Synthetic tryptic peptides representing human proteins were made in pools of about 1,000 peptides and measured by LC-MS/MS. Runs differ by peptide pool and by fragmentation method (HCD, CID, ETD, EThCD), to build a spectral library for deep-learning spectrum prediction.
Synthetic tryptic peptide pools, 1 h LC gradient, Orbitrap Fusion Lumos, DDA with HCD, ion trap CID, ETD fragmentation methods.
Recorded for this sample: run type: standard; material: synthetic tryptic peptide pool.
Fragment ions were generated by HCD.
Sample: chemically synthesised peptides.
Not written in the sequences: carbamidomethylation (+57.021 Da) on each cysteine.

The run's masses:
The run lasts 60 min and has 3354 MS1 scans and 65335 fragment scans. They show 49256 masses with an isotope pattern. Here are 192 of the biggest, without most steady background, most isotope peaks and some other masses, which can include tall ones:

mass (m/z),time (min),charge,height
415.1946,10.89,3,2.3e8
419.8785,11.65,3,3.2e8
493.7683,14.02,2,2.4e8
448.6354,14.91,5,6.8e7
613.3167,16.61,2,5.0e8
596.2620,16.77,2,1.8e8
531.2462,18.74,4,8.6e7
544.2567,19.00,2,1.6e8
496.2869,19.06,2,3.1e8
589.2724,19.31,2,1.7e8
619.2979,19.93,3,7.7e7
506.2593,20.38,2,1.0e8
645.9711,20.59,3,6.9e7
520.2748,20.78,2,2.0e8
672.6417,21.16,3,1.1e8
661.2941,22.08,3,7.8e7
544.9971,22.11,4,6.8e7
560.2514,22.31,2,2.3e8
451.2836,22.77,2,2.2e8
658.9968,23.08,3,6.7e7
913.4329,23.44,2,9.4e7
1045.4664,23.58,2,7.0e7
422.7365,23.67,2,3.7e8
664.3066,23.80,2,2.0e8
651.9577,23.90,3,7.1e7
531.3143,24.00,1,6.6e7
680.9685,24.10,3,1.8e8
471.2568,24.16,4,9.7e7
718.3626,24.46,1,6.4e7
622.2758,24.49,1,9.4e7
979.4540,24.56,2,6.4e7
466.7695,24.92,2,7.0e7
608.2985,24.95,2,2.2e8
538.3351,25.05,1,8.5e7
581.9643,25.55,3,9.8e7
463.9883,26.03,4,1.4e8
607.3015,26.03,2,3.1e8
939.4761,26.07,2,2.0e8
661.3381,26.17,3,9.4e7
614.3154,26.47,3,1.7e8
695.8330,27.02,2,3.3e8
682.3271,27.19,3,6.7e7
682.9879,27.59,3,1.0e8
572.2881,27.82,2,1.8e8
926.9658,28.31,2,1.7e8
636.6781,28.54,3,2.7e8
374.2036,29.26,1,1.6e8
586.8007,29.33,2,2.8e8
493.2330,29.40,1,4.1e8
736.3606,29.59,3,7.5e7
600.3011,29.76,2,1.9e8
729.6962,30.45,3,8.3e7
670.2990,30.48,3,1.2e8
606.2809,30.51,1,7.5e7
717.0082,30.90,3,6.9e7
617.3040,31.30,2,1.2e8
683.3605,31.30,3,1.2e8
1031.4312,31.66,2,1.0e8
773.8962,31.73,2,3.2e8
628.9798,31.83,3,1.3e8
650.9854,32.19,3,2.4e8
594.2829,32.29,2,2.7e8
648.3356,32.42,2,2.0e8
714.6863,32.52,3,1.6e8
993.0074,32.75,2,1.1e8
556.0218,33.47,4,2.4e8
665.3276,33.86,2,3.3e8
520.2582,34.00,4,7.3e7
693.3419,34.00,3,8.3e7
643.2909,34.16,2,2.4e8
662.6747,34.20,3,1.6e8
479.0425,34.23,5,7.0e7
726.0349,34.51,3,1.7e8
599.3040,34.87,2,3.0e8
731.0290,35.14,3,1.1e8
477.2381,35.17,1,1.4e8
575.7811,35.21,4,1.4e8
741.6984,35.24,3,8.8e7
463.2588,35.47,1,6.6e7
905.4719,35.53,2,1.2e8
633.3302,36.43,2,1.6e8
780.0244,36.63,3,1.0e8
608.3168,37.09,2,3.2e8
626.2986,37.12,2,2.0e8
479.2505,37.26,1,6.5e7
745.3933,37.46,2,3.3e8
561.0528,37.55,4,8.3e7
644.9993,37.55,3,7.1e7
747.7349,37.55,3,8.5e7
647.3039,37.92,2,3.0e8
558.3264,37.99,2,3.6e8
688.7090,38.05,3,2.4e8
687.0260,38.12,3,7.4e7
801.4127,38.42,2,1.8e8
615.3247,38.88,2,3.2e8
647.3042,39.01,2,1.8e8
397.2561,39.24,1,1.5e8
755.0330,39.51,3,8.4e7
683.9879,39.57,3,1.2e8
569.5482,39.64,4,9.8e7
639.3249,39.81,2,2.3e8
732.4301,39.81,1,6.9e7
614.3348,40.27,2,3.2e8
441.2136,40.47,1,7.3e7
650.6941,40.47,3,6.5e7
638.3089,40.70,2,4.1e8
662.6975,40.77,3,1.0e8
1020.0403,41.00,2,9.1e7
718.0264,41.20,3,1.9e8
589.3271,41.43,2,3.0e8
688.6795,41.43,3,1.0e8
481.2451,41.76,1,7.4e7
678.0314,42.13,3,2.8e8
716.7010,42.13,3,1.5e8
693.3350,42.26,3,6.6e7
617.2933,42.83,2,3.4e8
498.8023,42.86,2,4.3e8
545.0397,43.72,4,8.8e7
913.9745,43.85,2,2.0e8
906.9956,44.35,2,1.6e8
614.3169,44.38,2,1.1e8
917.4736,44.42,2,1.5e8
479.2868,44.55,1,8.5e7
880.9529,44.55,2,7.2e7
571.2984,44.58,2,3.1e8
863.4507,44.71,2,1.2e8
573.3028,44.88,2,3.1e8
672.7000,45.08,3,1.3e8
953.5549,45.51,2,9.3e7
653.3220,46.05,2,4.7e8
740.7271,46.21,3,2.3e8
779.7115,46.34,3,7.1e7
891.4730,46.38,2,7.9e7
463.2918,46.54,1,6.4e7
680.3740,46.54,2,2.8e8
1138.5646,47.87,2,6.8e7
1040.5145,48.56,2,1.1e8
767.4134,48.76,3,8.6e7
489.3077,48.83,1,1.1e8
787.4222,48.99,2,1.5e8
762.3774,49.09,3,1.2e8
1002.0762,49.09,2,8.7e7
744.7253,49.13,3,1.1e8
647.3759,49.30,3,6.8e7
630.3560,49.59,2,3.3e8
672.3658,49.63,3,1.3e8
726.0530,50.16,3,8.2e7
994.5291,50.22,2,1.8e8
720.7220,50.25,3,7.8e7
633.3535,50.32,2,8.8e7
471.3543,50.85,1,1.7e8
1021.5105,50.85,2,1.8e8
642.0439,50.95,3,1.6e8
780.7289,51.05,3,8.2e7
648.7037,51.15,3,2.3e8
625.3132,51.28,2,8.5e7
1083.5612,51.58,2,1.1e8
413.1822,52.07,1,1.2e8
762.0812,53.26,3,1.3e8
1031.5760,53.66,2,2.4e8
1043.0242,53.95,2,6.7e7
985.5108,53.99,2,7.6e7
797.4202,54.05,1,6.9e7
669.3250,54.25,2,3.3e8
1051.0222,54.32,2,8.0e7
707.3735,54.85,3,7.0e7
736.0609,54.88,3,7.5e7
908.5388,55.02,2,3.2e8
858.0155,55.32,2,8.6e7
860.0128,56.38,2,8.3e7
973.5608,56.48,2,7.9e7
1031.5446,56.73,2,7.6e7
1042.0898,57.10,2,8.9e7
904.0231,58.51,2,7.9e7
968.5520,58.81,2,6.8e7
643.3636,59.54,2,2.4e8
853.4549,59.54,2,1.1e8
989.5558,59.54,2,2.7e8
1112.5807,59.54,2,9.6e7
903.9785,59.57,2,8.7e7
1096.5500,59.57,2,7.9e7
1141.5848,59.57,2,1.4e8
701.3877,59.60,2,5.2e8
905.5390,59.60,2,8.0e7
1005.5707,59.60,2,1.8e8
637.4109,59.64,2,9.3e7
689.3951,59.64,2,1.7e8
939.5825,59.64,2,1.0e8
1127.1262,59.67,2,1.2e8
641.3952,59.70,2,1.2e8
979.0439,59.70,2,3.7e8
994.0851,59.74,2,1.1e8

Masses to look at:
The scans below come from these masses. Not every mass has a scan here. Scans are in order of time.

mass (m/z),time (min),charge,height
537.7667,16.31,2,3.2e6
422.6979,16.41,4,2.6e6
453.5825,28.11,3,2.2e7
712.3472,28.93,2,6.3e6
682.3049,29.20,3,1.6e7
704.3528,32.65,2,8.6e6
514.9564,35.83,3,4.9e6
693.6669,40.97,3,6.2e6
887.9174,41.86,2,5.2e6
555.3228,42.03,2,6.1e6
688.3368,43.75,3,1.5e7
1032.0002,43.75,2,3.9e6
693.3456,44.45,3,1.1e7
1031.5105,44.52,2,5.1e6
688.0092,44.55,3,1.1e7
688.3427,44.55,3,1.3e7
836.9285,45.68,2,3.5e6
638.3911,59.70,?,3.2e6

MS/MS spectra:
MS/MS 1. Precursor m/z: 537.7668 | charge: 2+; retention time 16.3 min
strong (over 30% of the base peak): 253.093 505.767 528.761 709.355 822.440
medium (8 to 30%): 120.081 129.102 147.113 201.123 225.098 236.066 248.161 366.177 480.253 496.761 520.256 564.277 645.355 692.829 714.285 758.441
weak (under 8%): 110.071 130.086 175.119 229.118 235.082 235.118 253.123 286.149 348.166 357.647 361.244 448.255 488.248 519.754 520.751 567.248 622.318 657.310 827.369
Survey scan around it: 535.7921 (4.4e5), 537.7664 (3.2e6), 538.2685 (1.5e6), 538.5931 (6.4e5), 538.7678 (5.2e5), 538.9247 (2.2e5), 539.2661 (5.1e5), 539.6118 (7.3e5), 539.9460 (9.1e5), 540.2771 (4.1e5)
Assignment: DHLSNM(ox)LTK
Confidence: 0.99
Fragment assignments: 253.093 b2, 505.767 precursor-CH4SO 2+, 822.440 y7, 709.355 y6, 528.761 precursor-H2O 2+, 366.177 b3, 758.441 y7-CH4SO, 480.253 y8 2+, 201.123 int. LS, 645.355 y6-CH4SO, 225.098 a2, 147.113 y1, 129.102 y1-H2O, 248.161 y2, 714.285 b6, 110.071 Imm-H, 448.255 y8-CH4SO 2+, 827.369 b7, 357.647 b6 2+, 235.082 b2-H2O, 348.166 b3-H2O, 622.318 y5, 130.086 y1-NH3, 567.248 b5, 361.244 y3

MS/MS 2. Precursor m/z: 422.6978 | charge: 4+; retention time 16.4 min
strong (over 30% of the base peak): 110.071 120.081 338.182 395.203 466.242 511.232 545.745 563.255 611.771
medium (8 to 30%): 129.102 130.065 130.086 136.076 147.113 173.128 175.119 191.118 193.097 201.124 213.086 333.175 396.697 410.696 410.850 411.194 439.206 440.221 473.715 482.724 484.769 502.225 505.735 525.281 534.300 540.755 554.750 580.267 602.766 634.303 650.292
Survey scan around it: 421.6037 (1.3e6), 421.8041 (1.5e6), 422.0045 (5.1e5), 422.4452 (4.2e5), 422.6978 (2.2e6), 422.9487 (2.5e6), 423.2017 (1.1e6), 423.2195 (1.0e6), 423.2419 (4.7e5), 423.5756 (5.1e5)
Assignment: PDARHGWGSGSNAGYR
Confidence: 0.99
Fragment assignments: 395.203 y3, 338.182 y2, 545.745 b11-H2O 2+, 110.071 Imm-H, 466.242 y4, 511.232 b10 2+, 563.255 y5-NH3, 611.771 b12 2+, 136.076 Imm-Y, 175.119 y1, 439.206 b8 2+, 482.724 b9 2+, 502.225 b10-H2O 2+, 554.750 b11 2+, 473.715 b9-H2O 2+, 411.194 b7 2+ M+1, 602.766 b12-H2O 2+, 410.696 b7 2+, 213.086 b2, 634.303 b6, 193.097 b5 3+, 440.221 b4, 650.292 y6-NH3

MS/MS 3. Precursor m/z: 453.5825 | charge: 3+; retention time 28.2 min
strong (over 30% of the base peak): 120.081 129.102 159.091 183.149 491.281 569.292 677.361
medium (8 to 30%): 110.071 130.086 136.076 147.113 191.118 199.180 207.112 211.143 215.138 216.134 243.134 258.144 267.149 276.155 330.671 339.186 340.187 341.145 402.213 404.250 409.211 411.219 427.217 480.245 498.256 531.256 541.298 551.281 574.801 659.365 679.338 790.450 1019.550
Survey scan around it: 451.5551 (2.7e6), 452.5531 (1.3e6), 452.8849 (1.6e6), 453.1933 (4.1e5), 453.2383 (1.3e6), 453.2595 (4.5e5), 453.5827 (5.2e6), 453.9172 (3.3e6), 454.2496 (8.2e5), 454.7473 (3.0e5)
Assignment: PLESAAIWSKEK
Confidence: 0.99
Fragment assignments: 677.361 y5, 491.281 y4, 569.292 b6, 159.091 Imm-W, 129.102 y1-H2O, 183.149 a2, 340.187 b3, 211.143 b2, 330.671 y5-NH3 2+, 551.281 b6-H2O, 790.450 y6, 498.256 b5, 339.186 y5 2+, 147.113 y1, 480.245 b5-H2O, 541.298 a6, 276.155 y2, 130.086 y1-NH3, 531.256 int. WSKE, 404.250 y3, 427.217 b4, 258.144 y2-H2O, 216.134 int. SK, 215.138 int. LE-CO, 402.213 int. WSK, 574.801 y10 2+, 243.134 int. LE, 1019.550 y9, 409.211 b4-H2O

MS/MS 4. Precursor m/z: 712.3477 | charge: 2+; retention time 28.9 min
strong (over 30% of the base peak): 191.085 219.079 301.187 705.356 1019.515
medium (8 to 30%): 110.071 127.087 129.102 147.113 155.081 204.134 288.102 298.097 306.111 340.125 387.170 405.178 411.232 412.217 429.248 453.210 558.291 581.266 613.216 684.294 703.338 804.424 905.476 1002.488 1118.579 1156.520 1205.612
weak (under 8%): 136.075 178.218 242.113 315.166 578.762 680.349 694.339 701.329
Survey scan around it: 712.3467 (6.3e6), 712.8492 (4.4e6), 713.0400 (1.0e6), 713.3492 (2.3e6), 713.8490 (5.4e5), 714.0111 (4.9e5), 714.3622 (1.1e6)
Assignment: M(ox)ASVNTVFEQPGK
Confidence: 0.99
Fragment assignments: 301.187 y3, 219.079 b2, 191.085 a2, 1019.515 y9, 705.356 y6, 1205.612 y11, 288.102 b3-H2O, 905.476 y8, 1118.579 y10, 412.217 y4-NH3, 155.081 b2-CH4SO, 306.111 b3, 804.424 y7, 387.170 b4-H2O, 405.178 b4, 558.291 y5, 703.338 precursor-H2O 2+, 204.134 y2, 429.248 y4, 147.113 y1, 129.102 y1-H2O, 411.232 y4-H2O, 1002.488 y9-NH3, 680.349 precursor-CH4SO 2+, 701.329 b7-H2O, 242.113 b3-CH4SO, 315.166 int. VNT

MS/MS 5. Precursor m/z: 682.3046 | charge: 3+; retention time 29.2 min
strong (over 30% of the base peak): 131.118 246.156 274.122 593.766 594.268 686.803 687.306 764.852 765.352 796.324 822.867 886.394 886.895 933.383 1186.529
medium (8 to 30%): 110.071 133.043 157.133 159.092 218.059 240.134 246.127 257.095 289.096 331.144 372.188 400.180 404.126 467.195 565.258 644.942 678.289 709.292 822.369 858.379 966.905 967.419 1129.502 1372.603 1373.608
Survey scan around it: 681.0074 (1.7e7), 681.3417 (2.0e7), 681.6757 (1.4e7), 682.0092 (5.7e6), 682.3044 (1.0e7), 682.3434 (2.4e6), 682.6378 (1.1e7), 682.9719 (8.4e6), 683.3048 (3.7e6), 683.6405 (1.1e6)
Assignment: LCGADGVWGPVHSSCTDAR
Confidence: 0.99
Fragment assignments: 246.156 y2, 886.895 y17 2+ M+1, 687.306 y12 2+ M+1, 686.803 y12 2+, 886.394 y17 2+, 274.122 b2, 796.324 y7, 593.766 y11 2+, 594.268 y11 2+ M+1, 765.352 y14 2+ M+1, 933.383 y8, 1186.529 y11, 764.852 y14 2+, 246.127 a2, 1129.502 y10, 565.258 y10 2+, 467.195 y8 2+, 1373.608 y12 M+1, 331.144 b3, 709.292 y6, 289.096 int. CGA, 1372.603 y12, 822.369 y15 2+, 159.092 Imm-W, 218.059 int. CG, 133.043 Imm-C(cam), 678.289 y12-NH3 2+, 404.126 int. CGAD, 110.071 Imm-H

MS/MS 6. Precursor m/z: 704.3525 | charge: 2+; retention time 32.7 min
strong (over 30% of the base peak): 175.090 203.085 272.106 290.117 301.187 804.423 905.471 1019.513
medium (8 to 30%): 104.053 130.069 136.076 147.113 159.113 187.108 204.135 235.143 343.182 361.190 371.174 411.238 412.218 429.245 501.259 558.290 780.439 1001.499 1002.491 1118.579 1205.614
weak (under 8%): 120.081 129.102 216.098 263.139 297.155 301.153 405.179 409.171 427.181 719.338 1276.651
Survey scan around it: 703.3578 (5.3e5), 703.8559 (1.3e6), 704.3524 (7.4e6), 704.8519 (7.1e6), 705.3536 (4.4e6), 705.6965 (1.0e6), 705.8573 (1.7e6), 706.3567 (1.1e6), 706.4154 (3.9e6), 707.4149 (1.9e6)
Compared with scan 4, this peptide measures about 15.99 Da lighter. Shared peaks include that scan's y3, y4, y5, y7, y8, y9, y10 and y11. Shifted by that mass: that scan's b2 to 203.085, b3 to 290.117.
Assignment: MASVNTVFEQPGK
Confidence: 0.99
Fragment assignments: 301.187 y3, 1019.513 y9, 272.106 b3-H2O, 804.423 y7, 290.117 b3, 175.090 a2, 905.471 y8, 203.085 b2, 1205.614 y11, 412.218 y4-NH3, 371.174 b4-H2O, 104.053 Imm-M, 558.290 y5, 1002.491 y9-NH3, 429.245 y4, 1118.579 y10, 204.135 y2, 147.113 y1, 1001.499 y9-H2O, 411.238 y4-H2O, 187.108 y2-NH3, 501.259 y9-H2O 2+, 120.081 Imm-F, 129.102 y1-H2O, 216.098 int. NT, 405.179 int. FEQ, 1276.651 y12, 301.153 int. SVN

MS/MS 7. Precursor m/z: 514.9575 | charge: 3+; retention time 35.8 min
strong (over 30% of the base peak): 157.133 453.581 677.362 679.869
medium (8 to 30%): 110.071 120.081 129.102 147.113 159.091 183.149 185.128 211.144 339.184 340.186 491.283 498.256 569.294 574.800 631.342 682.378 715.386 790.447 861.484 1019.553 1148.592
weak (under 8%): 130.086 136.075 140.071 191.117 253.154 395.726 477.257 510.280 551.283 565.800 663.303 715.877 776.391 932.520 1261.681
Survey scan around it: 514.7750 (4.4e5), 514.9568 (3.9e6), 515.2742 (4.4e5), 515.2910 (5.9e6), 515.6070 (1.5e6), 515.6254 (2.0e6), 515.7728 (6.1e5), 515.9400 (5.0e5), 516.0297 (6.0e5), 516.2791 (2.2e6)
Relative to scan 3, this peptide measures about 184.12 Da heavier. Shared peaks include that scan's y1, y4, y5, y5 2+, y6, y9 and y10 2+. Shifted by that mass: scan 3's b5 to 682.378 (b7 here).
Assignment: IAPLESAAIWSKEK
Confidence: 0.99
Fragment assignments: 679.869 y12 2+, 453.581 y12 3+, 677.362 y5, 157.133 a2, 183.149 int. PL-CO, 569.294 int. PLESAA, 185.128 b2, 574.800 y10 2+, 631.342 y11 2+, 491.283 y4, 715.386 y13 2+, 1148.592 y10, 211.144 int. PL, 340.186 int. PLE, 1019.553 y9, 129.102 y1-H2O, 159.091 Imm-W, 790.447 y6, 861.484 y7, 147.113 y1, 498.256 int. PLESA, 339.184 y5 2+, 682.378 b7, 1261.681 y11, 715.877 y13 2+ M+1, 932.520 y8, 510.280 y9 2+, 565.800 y10-H2O 2+, 395.726 y6 2+, 130.086 y1-NH3, 477.257 y13 3+

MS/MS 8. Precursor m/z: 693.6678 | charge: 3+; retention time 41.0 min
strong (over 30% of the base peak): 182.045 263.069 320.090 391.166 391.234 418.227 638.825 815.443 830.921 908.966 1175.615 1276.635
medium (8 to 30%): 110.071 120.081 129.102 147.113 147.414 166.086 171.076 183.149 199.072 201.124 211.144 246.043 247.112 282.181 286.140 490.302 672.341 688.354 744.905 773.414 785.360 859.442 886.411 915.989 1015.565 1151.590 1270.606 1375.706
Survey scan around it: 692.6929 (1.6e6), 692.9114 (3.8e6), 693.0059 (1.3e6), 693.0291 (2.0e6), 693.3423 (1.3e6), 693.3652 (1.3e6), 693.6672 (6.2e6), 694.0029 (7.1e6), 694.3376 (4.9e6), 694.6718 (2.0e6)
Assignment: DM(ox)GVN(deam)GLVTCSLTSHVPFK
Confidence: 0.98
Fragment assignments: 391.234 y3, 830.921 y15 2+, 263.069 b2, 320.090 b3, 1276.635 y11, 908.966 y17 2+, 638.825 y11 2+, 815.443 y7, 688.354 y12 2+, 199.072 b2-CH4SO, 1015.565 y9, 147.113 y1, 286.140 int. N(deam)GL, 201.124 int. VT, 773.414 y14 2+, 129.102 y1-H2O, 672.341 precursor-CH4SO 3+, 490.302 y4, 110.071 Imm-H, 1375.706 y12, 744.905 y13 2+, 120.081 Imm-F

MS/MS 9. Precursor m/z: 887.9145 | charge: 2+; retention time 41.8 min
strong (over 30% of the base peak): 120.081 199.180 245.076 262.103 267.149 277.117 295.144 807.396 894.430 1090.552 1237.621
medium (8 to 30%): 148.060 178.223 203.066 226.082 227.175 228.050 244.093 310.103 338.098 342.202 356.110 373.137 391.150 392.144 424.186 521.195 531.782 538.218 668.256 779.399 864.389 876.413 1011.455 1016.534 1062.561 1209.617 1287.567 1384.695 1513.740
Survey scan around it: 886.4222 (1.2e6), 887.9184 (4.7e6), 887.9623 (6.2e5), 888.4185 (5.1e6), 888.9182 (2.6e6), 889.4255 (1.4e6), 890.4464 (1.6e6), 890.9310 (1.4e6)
Assignment: IIDVNDHSPVFFENE
Confidence: 0.99
Fragment assignments: 1090.552 b10, 894.430 b8, 120.081 Imm-F, 262.103 y2, 1237.621 b11, 199.180 a2, 245.076 y2-NH3, 807.396 b7, 277.117 int. FE, 295.144 int. FF, 267.149 int. FF-CO, 1384.695 b12, 342.202 b3, 227.175 b2, 244.093 y2-H2O, 668.256 y5-NH3, 1513.740 b13, 876.413 b8-H2O, 1062.561 a10, 391.150 y3, 148.060 y1, 538.218 y4, 1209.617 a11, 373.137 y3-H2O, 779.399 a7, 424.186 int. FFE

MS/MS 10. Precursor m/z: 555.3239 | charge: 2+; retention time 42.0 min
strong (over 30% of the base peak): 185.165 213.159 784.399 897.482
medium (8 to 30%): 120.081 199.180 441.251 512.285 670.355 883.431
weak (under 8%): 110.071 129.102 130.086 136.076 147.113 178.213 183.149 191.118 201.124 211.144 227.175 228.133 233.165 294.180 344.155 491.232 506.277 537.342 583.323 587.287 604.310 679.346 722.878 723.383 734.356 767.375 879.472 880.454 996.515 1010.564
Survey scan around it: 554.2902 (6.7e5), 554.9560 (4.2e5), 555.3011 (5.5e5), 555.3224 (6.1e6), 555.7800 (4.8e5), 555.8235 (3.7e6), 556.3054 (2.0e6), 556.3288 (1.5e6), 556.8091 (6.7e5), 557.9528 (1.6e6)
Assignment: VILNSAAFFK
Confidence: 0.99
Fragment assignments: 897.482 y8, 185.165 a2, 213.159 b2, 784.399 y7, 670.355 y6, 120.081 Imm-F, 199.180 int. IL-CO, 441.251 y3, 512.285 y4, 1010.564 y9, 294.180 y2, 583.323 y5, 129.102 y1-H2O, 147.113 y1, 880.454 y8-NH3, 227.175 int. IL, 228.133 int. LN, 767.375 y7-NH3, 344.155 int. NSAA, 130.086 y1-NH3, 879.472 y8-H2O

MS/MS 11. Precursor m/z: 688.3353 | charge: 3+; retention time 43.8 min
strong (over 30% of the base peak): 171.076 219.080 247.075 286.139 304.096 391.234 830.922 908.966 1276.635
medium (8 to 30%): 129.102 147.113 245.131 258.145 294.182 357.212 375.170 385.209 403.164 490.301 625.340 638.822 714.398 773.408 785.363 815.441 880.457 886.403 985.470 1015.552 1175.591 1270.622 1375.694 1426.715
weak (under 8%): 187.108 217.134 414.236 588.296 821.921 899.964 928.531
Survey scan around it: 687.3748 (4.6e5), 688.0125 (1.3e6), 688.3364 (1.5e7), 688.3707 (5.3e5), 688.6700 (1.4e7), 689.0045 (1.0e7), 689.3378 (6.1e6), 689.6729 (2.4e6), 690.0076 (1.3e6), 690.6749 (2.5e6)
Compared with scan 8, this peptide measures about 16.00 Da lighter. The peaks in common include that scan's y7, y9, y11, y11 2+, y12, y14 2+, y15 2+ and y17 2+. Shifted by that mass: scan 8's b2 to 247.075, b3 to 304.096.
Assignment: DMGVN(deam)GLVTCSLTSHVPFK
Confidence: 0.99
Fragment assignments: 219.080 a2, 304.096 b3, 391.234 y3, 830.922 y15 2+, 1276.635 y11, 247.075 b2, 908.966 y17 2+, 286.139 int. N(deam)GL, 1175.591 y10, 129.102 y1-H2O, 1015.552 y9, 638.822 y11 2+, 815.441 y7, 773.408 y14 2+, 375.170 a4, 1375.694 y12, 490.301 y4, 385.209 int. VN(deam)GL, 880.457 y16 2+, 147.113 y1, 714.398 y6, 294.182 y2, 403.164 b4, 245.131 int. PF, 928.531 y8, 821.921 y15-H2O 2+, 217.134 int. PF-CO, 899.964 y17-H2O 2+, 588.296 y10 2+

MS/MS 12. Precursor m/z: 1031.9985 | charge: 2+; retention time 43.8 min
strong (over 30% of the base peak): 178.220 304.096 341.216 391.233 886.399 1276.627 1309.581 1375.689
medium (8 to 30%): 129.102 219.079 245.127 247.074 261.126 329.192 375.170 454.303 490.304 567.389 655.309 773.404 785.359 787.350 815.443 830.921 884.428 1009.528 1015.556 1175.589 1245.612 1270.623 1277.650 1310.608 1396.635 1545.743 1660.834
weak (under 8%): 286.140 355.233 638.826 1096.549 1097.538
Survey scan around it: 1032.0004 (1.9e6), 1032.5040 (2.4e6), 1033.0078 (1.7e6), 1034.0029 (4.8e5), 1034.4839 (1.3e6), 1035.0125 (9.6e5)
The same neutral mass as scan 11, at another charge and at about the same time. Shared peaks include that scan's y7, y9, y10, y11, y11 2+, y12, y14 2+ and y15 2+.
Assignment: DMGVN(deam)GLVTCSLTSHVPFK
Confidence: 0.98
Fragment assignments: 391.233 y3, 304.096 b3, 1276.627 y11, 1375.689 y12, 830.921 y15 2+, 247.074 b2, 1660.834 y15, 1277.650 y11 M+1, 773.404 y14 2+, 1175.589 y10, 129.102 y1-H2O, 219.079 a2, 1015.556 y9, 787.350 b8, 490.304 y4, 815.443 y7, 245.127 int. PF, 286.140 int. N(deam)GL, 638.826 y11 2+

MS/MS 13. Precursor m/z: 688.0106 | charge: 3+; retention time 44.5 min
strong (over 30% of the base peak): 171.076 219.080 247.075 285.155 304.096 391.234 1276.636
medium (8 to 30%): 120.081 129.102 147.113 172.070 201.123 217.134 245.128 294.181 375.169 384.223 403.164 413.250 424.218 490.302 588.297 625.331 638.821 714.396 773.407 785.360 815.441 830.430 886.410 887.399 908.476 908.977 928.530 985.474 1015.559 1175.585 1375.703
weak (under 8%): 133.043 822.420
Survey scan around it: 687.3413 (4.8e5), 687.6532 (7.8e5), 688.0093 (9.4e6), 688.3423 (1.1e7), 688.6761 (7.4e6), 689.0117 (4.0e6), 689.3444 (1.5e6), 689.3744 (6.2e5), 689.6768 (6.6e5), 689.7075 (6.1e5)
Relative to scan 12, the neutral mass is about 0.97 Da lighter. Recurring here: that scan's y4, y7, y9, y10, y11, y11 2+, y12 and y14 2+. Moved by the same mass, divided by the ion's charge: that scan's y15 2+ to 830.430.
Assignment: DMGVNGLVTCSLTSHVPFK
Confidence: 0.99
Fragment assignments: 219.080 a2, 391.234 y3, 304.096 b3, 247.075 b2, 1276.636 y11, 285.155 int. NGL, 830.430 y15 2+, 129.102 y1-H2O, 908.977 y17 2+ M+1, 638.821 y11 2+, 1175.585 y10, 1015.559 y9, 908.476 y17 2+, 773.407 y14 2+, 815.441 y7, 1375.703 y12, 375.169 a4, 490.302 y4, 172.070 int. NG, 147.113 y1, 714.396 y6, 245.128 int. PF, 217.134 int. PF-CO, 201.123 int. VT, 294.181 y2, 403.164 b4, 928.530 y8, 384.223 int. VNGL, 120.081 Imm-F, 588.297 y10 2+, 133.043 Imm-C(cam)

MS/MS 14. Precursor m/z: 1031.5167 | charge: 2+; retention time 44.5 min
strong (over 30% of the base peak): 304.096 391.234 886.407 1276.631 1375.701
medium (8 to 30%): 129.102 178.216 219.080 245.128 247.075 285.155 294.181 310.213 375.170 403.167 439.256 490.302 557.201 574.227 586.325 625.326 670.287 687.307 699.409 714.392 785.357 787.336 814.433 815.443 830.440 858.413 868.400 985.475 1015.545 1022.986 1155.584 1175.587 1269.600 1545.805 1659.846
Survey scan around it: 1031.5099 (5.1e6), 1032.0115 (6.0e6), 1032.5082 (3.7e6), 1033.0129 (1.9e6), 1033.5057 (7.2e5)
Same neutral mass as scan 13, at another charge and at about the same time. Recurring here: scan 13's y3, y4, y6, y7, y9, y10, y11 and y12.
Assignment: DMGVNGLVTCSLTSHVPFK
Confidence: 0.90
Fragment assignments: 391.234 y3, 1276.631 y11, 304.096 b3, 1375.701 y12, 1175.587 y10, 687.307 b7, 247.075 b2, 557.201 b6-NH3, 714.392 y6, 375.170 a4, 285.155 int. NGL, 1545.805 y14, 815.443 y7, 403.167 b4, 1015.545 y9, 574.227 b6, 245.128 int. PF, 219.080 a2, 670.287 b7-NH3, 294.181 y2, 1659.846 y15, 129.102 y1-H2O, 490.302 y4, 1022.986 precursor-NH3 2+

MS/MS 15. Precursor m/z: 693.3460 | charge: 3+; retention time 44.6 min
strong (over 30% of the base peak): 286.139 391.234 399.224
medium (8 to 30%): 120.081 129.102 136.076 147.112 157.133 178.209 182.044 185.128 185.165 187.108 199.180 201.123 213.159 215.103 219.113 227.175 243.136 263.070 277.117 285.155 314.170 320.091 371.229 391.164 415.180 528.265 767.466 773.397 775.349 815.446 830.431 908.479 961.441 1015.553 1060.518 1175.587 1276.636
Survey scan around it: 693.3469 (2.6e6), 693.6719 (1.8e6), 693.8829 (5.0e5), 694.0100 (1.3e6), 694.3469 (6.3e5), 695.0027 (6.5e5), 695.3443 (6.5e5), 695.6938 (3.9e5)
Against scan 8, the neutral mass is about 0.97 Da lighter. Recurring here: scan 8's b2, b3, y1, y3, y7, y9 and y11. Moved by the same mass, divided by the ion's charge: scan 8's y15 2+ to 830.431, y17 2+ to 908.479.
Assignment: DM(ox)GVNGLVTCSLTSHVPFK
Confidence: 0.90
Fragment assignments: 391.234 y3, 120.081 Imm-F, 129.102 y1-H2O, 1276.636 y11, 830.431 y15 2+, 371.229 int. GLVT, 263.070 b2, 1015.553 y9, 147.112 y1, 320.091 b3, 908.479 y17 2+, 815.446 y7, 1175.587 y10, 285.155 int. NGL

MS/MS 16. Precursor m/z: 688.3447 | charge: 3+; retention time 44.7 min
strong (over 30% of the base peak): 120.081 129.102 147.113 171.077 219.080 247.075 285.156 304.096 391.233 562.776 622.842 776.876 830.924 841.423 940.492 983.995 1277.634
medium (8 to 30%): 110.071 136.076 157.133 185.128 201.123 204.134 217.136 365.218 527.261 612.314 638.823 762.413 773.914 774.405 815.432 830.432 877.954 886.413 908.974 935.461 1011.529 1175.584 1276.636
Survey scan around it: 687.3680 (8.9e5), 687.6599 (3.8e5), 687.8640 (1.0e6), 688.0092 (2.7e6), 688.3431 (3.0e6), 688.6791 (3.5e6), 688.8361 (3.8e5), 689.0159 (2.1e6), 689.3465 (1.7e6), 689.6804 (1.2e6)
Assignment: DMGVNGLVTCSLTSHVPFK at M+1
Confidence: 0.85
Close rivals: DMGVN(deam)GLVTCSLTSHVPFK (prob. 0.05)
Deamidation and a 13C precursor both add about 1 Da.
Fragment assignments under the best match: 219.080 a2, 391.233 y3, 304.096 b3, 247.075 b2, 120.081 Imm-F, 129.102 y1-H2O, 1277.634 y11 M+1, 147.113 y1, 285.156 int. NGL, 830.924 y15 2+ M+1, 1276.636 y11, 815.432 y7, 638.823 y11 2+, 1175.584 y10, 110.071 Imm-H, 830.432 y15 2+

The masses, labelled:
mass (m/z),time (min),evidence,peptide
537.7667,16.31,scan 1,DHLSNM(ox)LTK
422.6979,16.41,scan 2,PDARHGWGSGSNAGYR
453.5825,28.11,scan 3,PLESAAIWSKEK
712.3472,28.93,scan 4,M(ox)ASVNTVFEQPGK
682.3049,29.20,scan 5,LCGADGVWGPVHSSCTDAR
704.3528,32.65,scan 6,MASVNTVFEQPGK
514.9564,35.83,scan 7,IAPLESAAIWSKEK
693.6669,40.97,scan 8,DM(ox)GVN(deam)GLVTCSLTSHVPFK
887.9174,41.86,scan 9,IIDVNDHSPVFFENE
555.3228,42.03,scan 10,VILNSAAFFK
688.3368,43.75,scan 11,DMGVN(deam)GLVTCSLTSHVPFK
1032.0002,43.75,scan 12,DMGVN(deam)GLVTCSLTSHVPFK
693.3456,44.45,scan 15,DM(ox)GVNGLVTCSLTSHVPFK
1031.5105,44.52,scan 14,DMGVNGLVTCSLTSHVPFK
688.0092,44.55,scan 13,DMGVNGLVTCSLTSHVPFK
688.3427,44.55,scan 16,DMGVNGLVTCSLTSHVPFK at M+1
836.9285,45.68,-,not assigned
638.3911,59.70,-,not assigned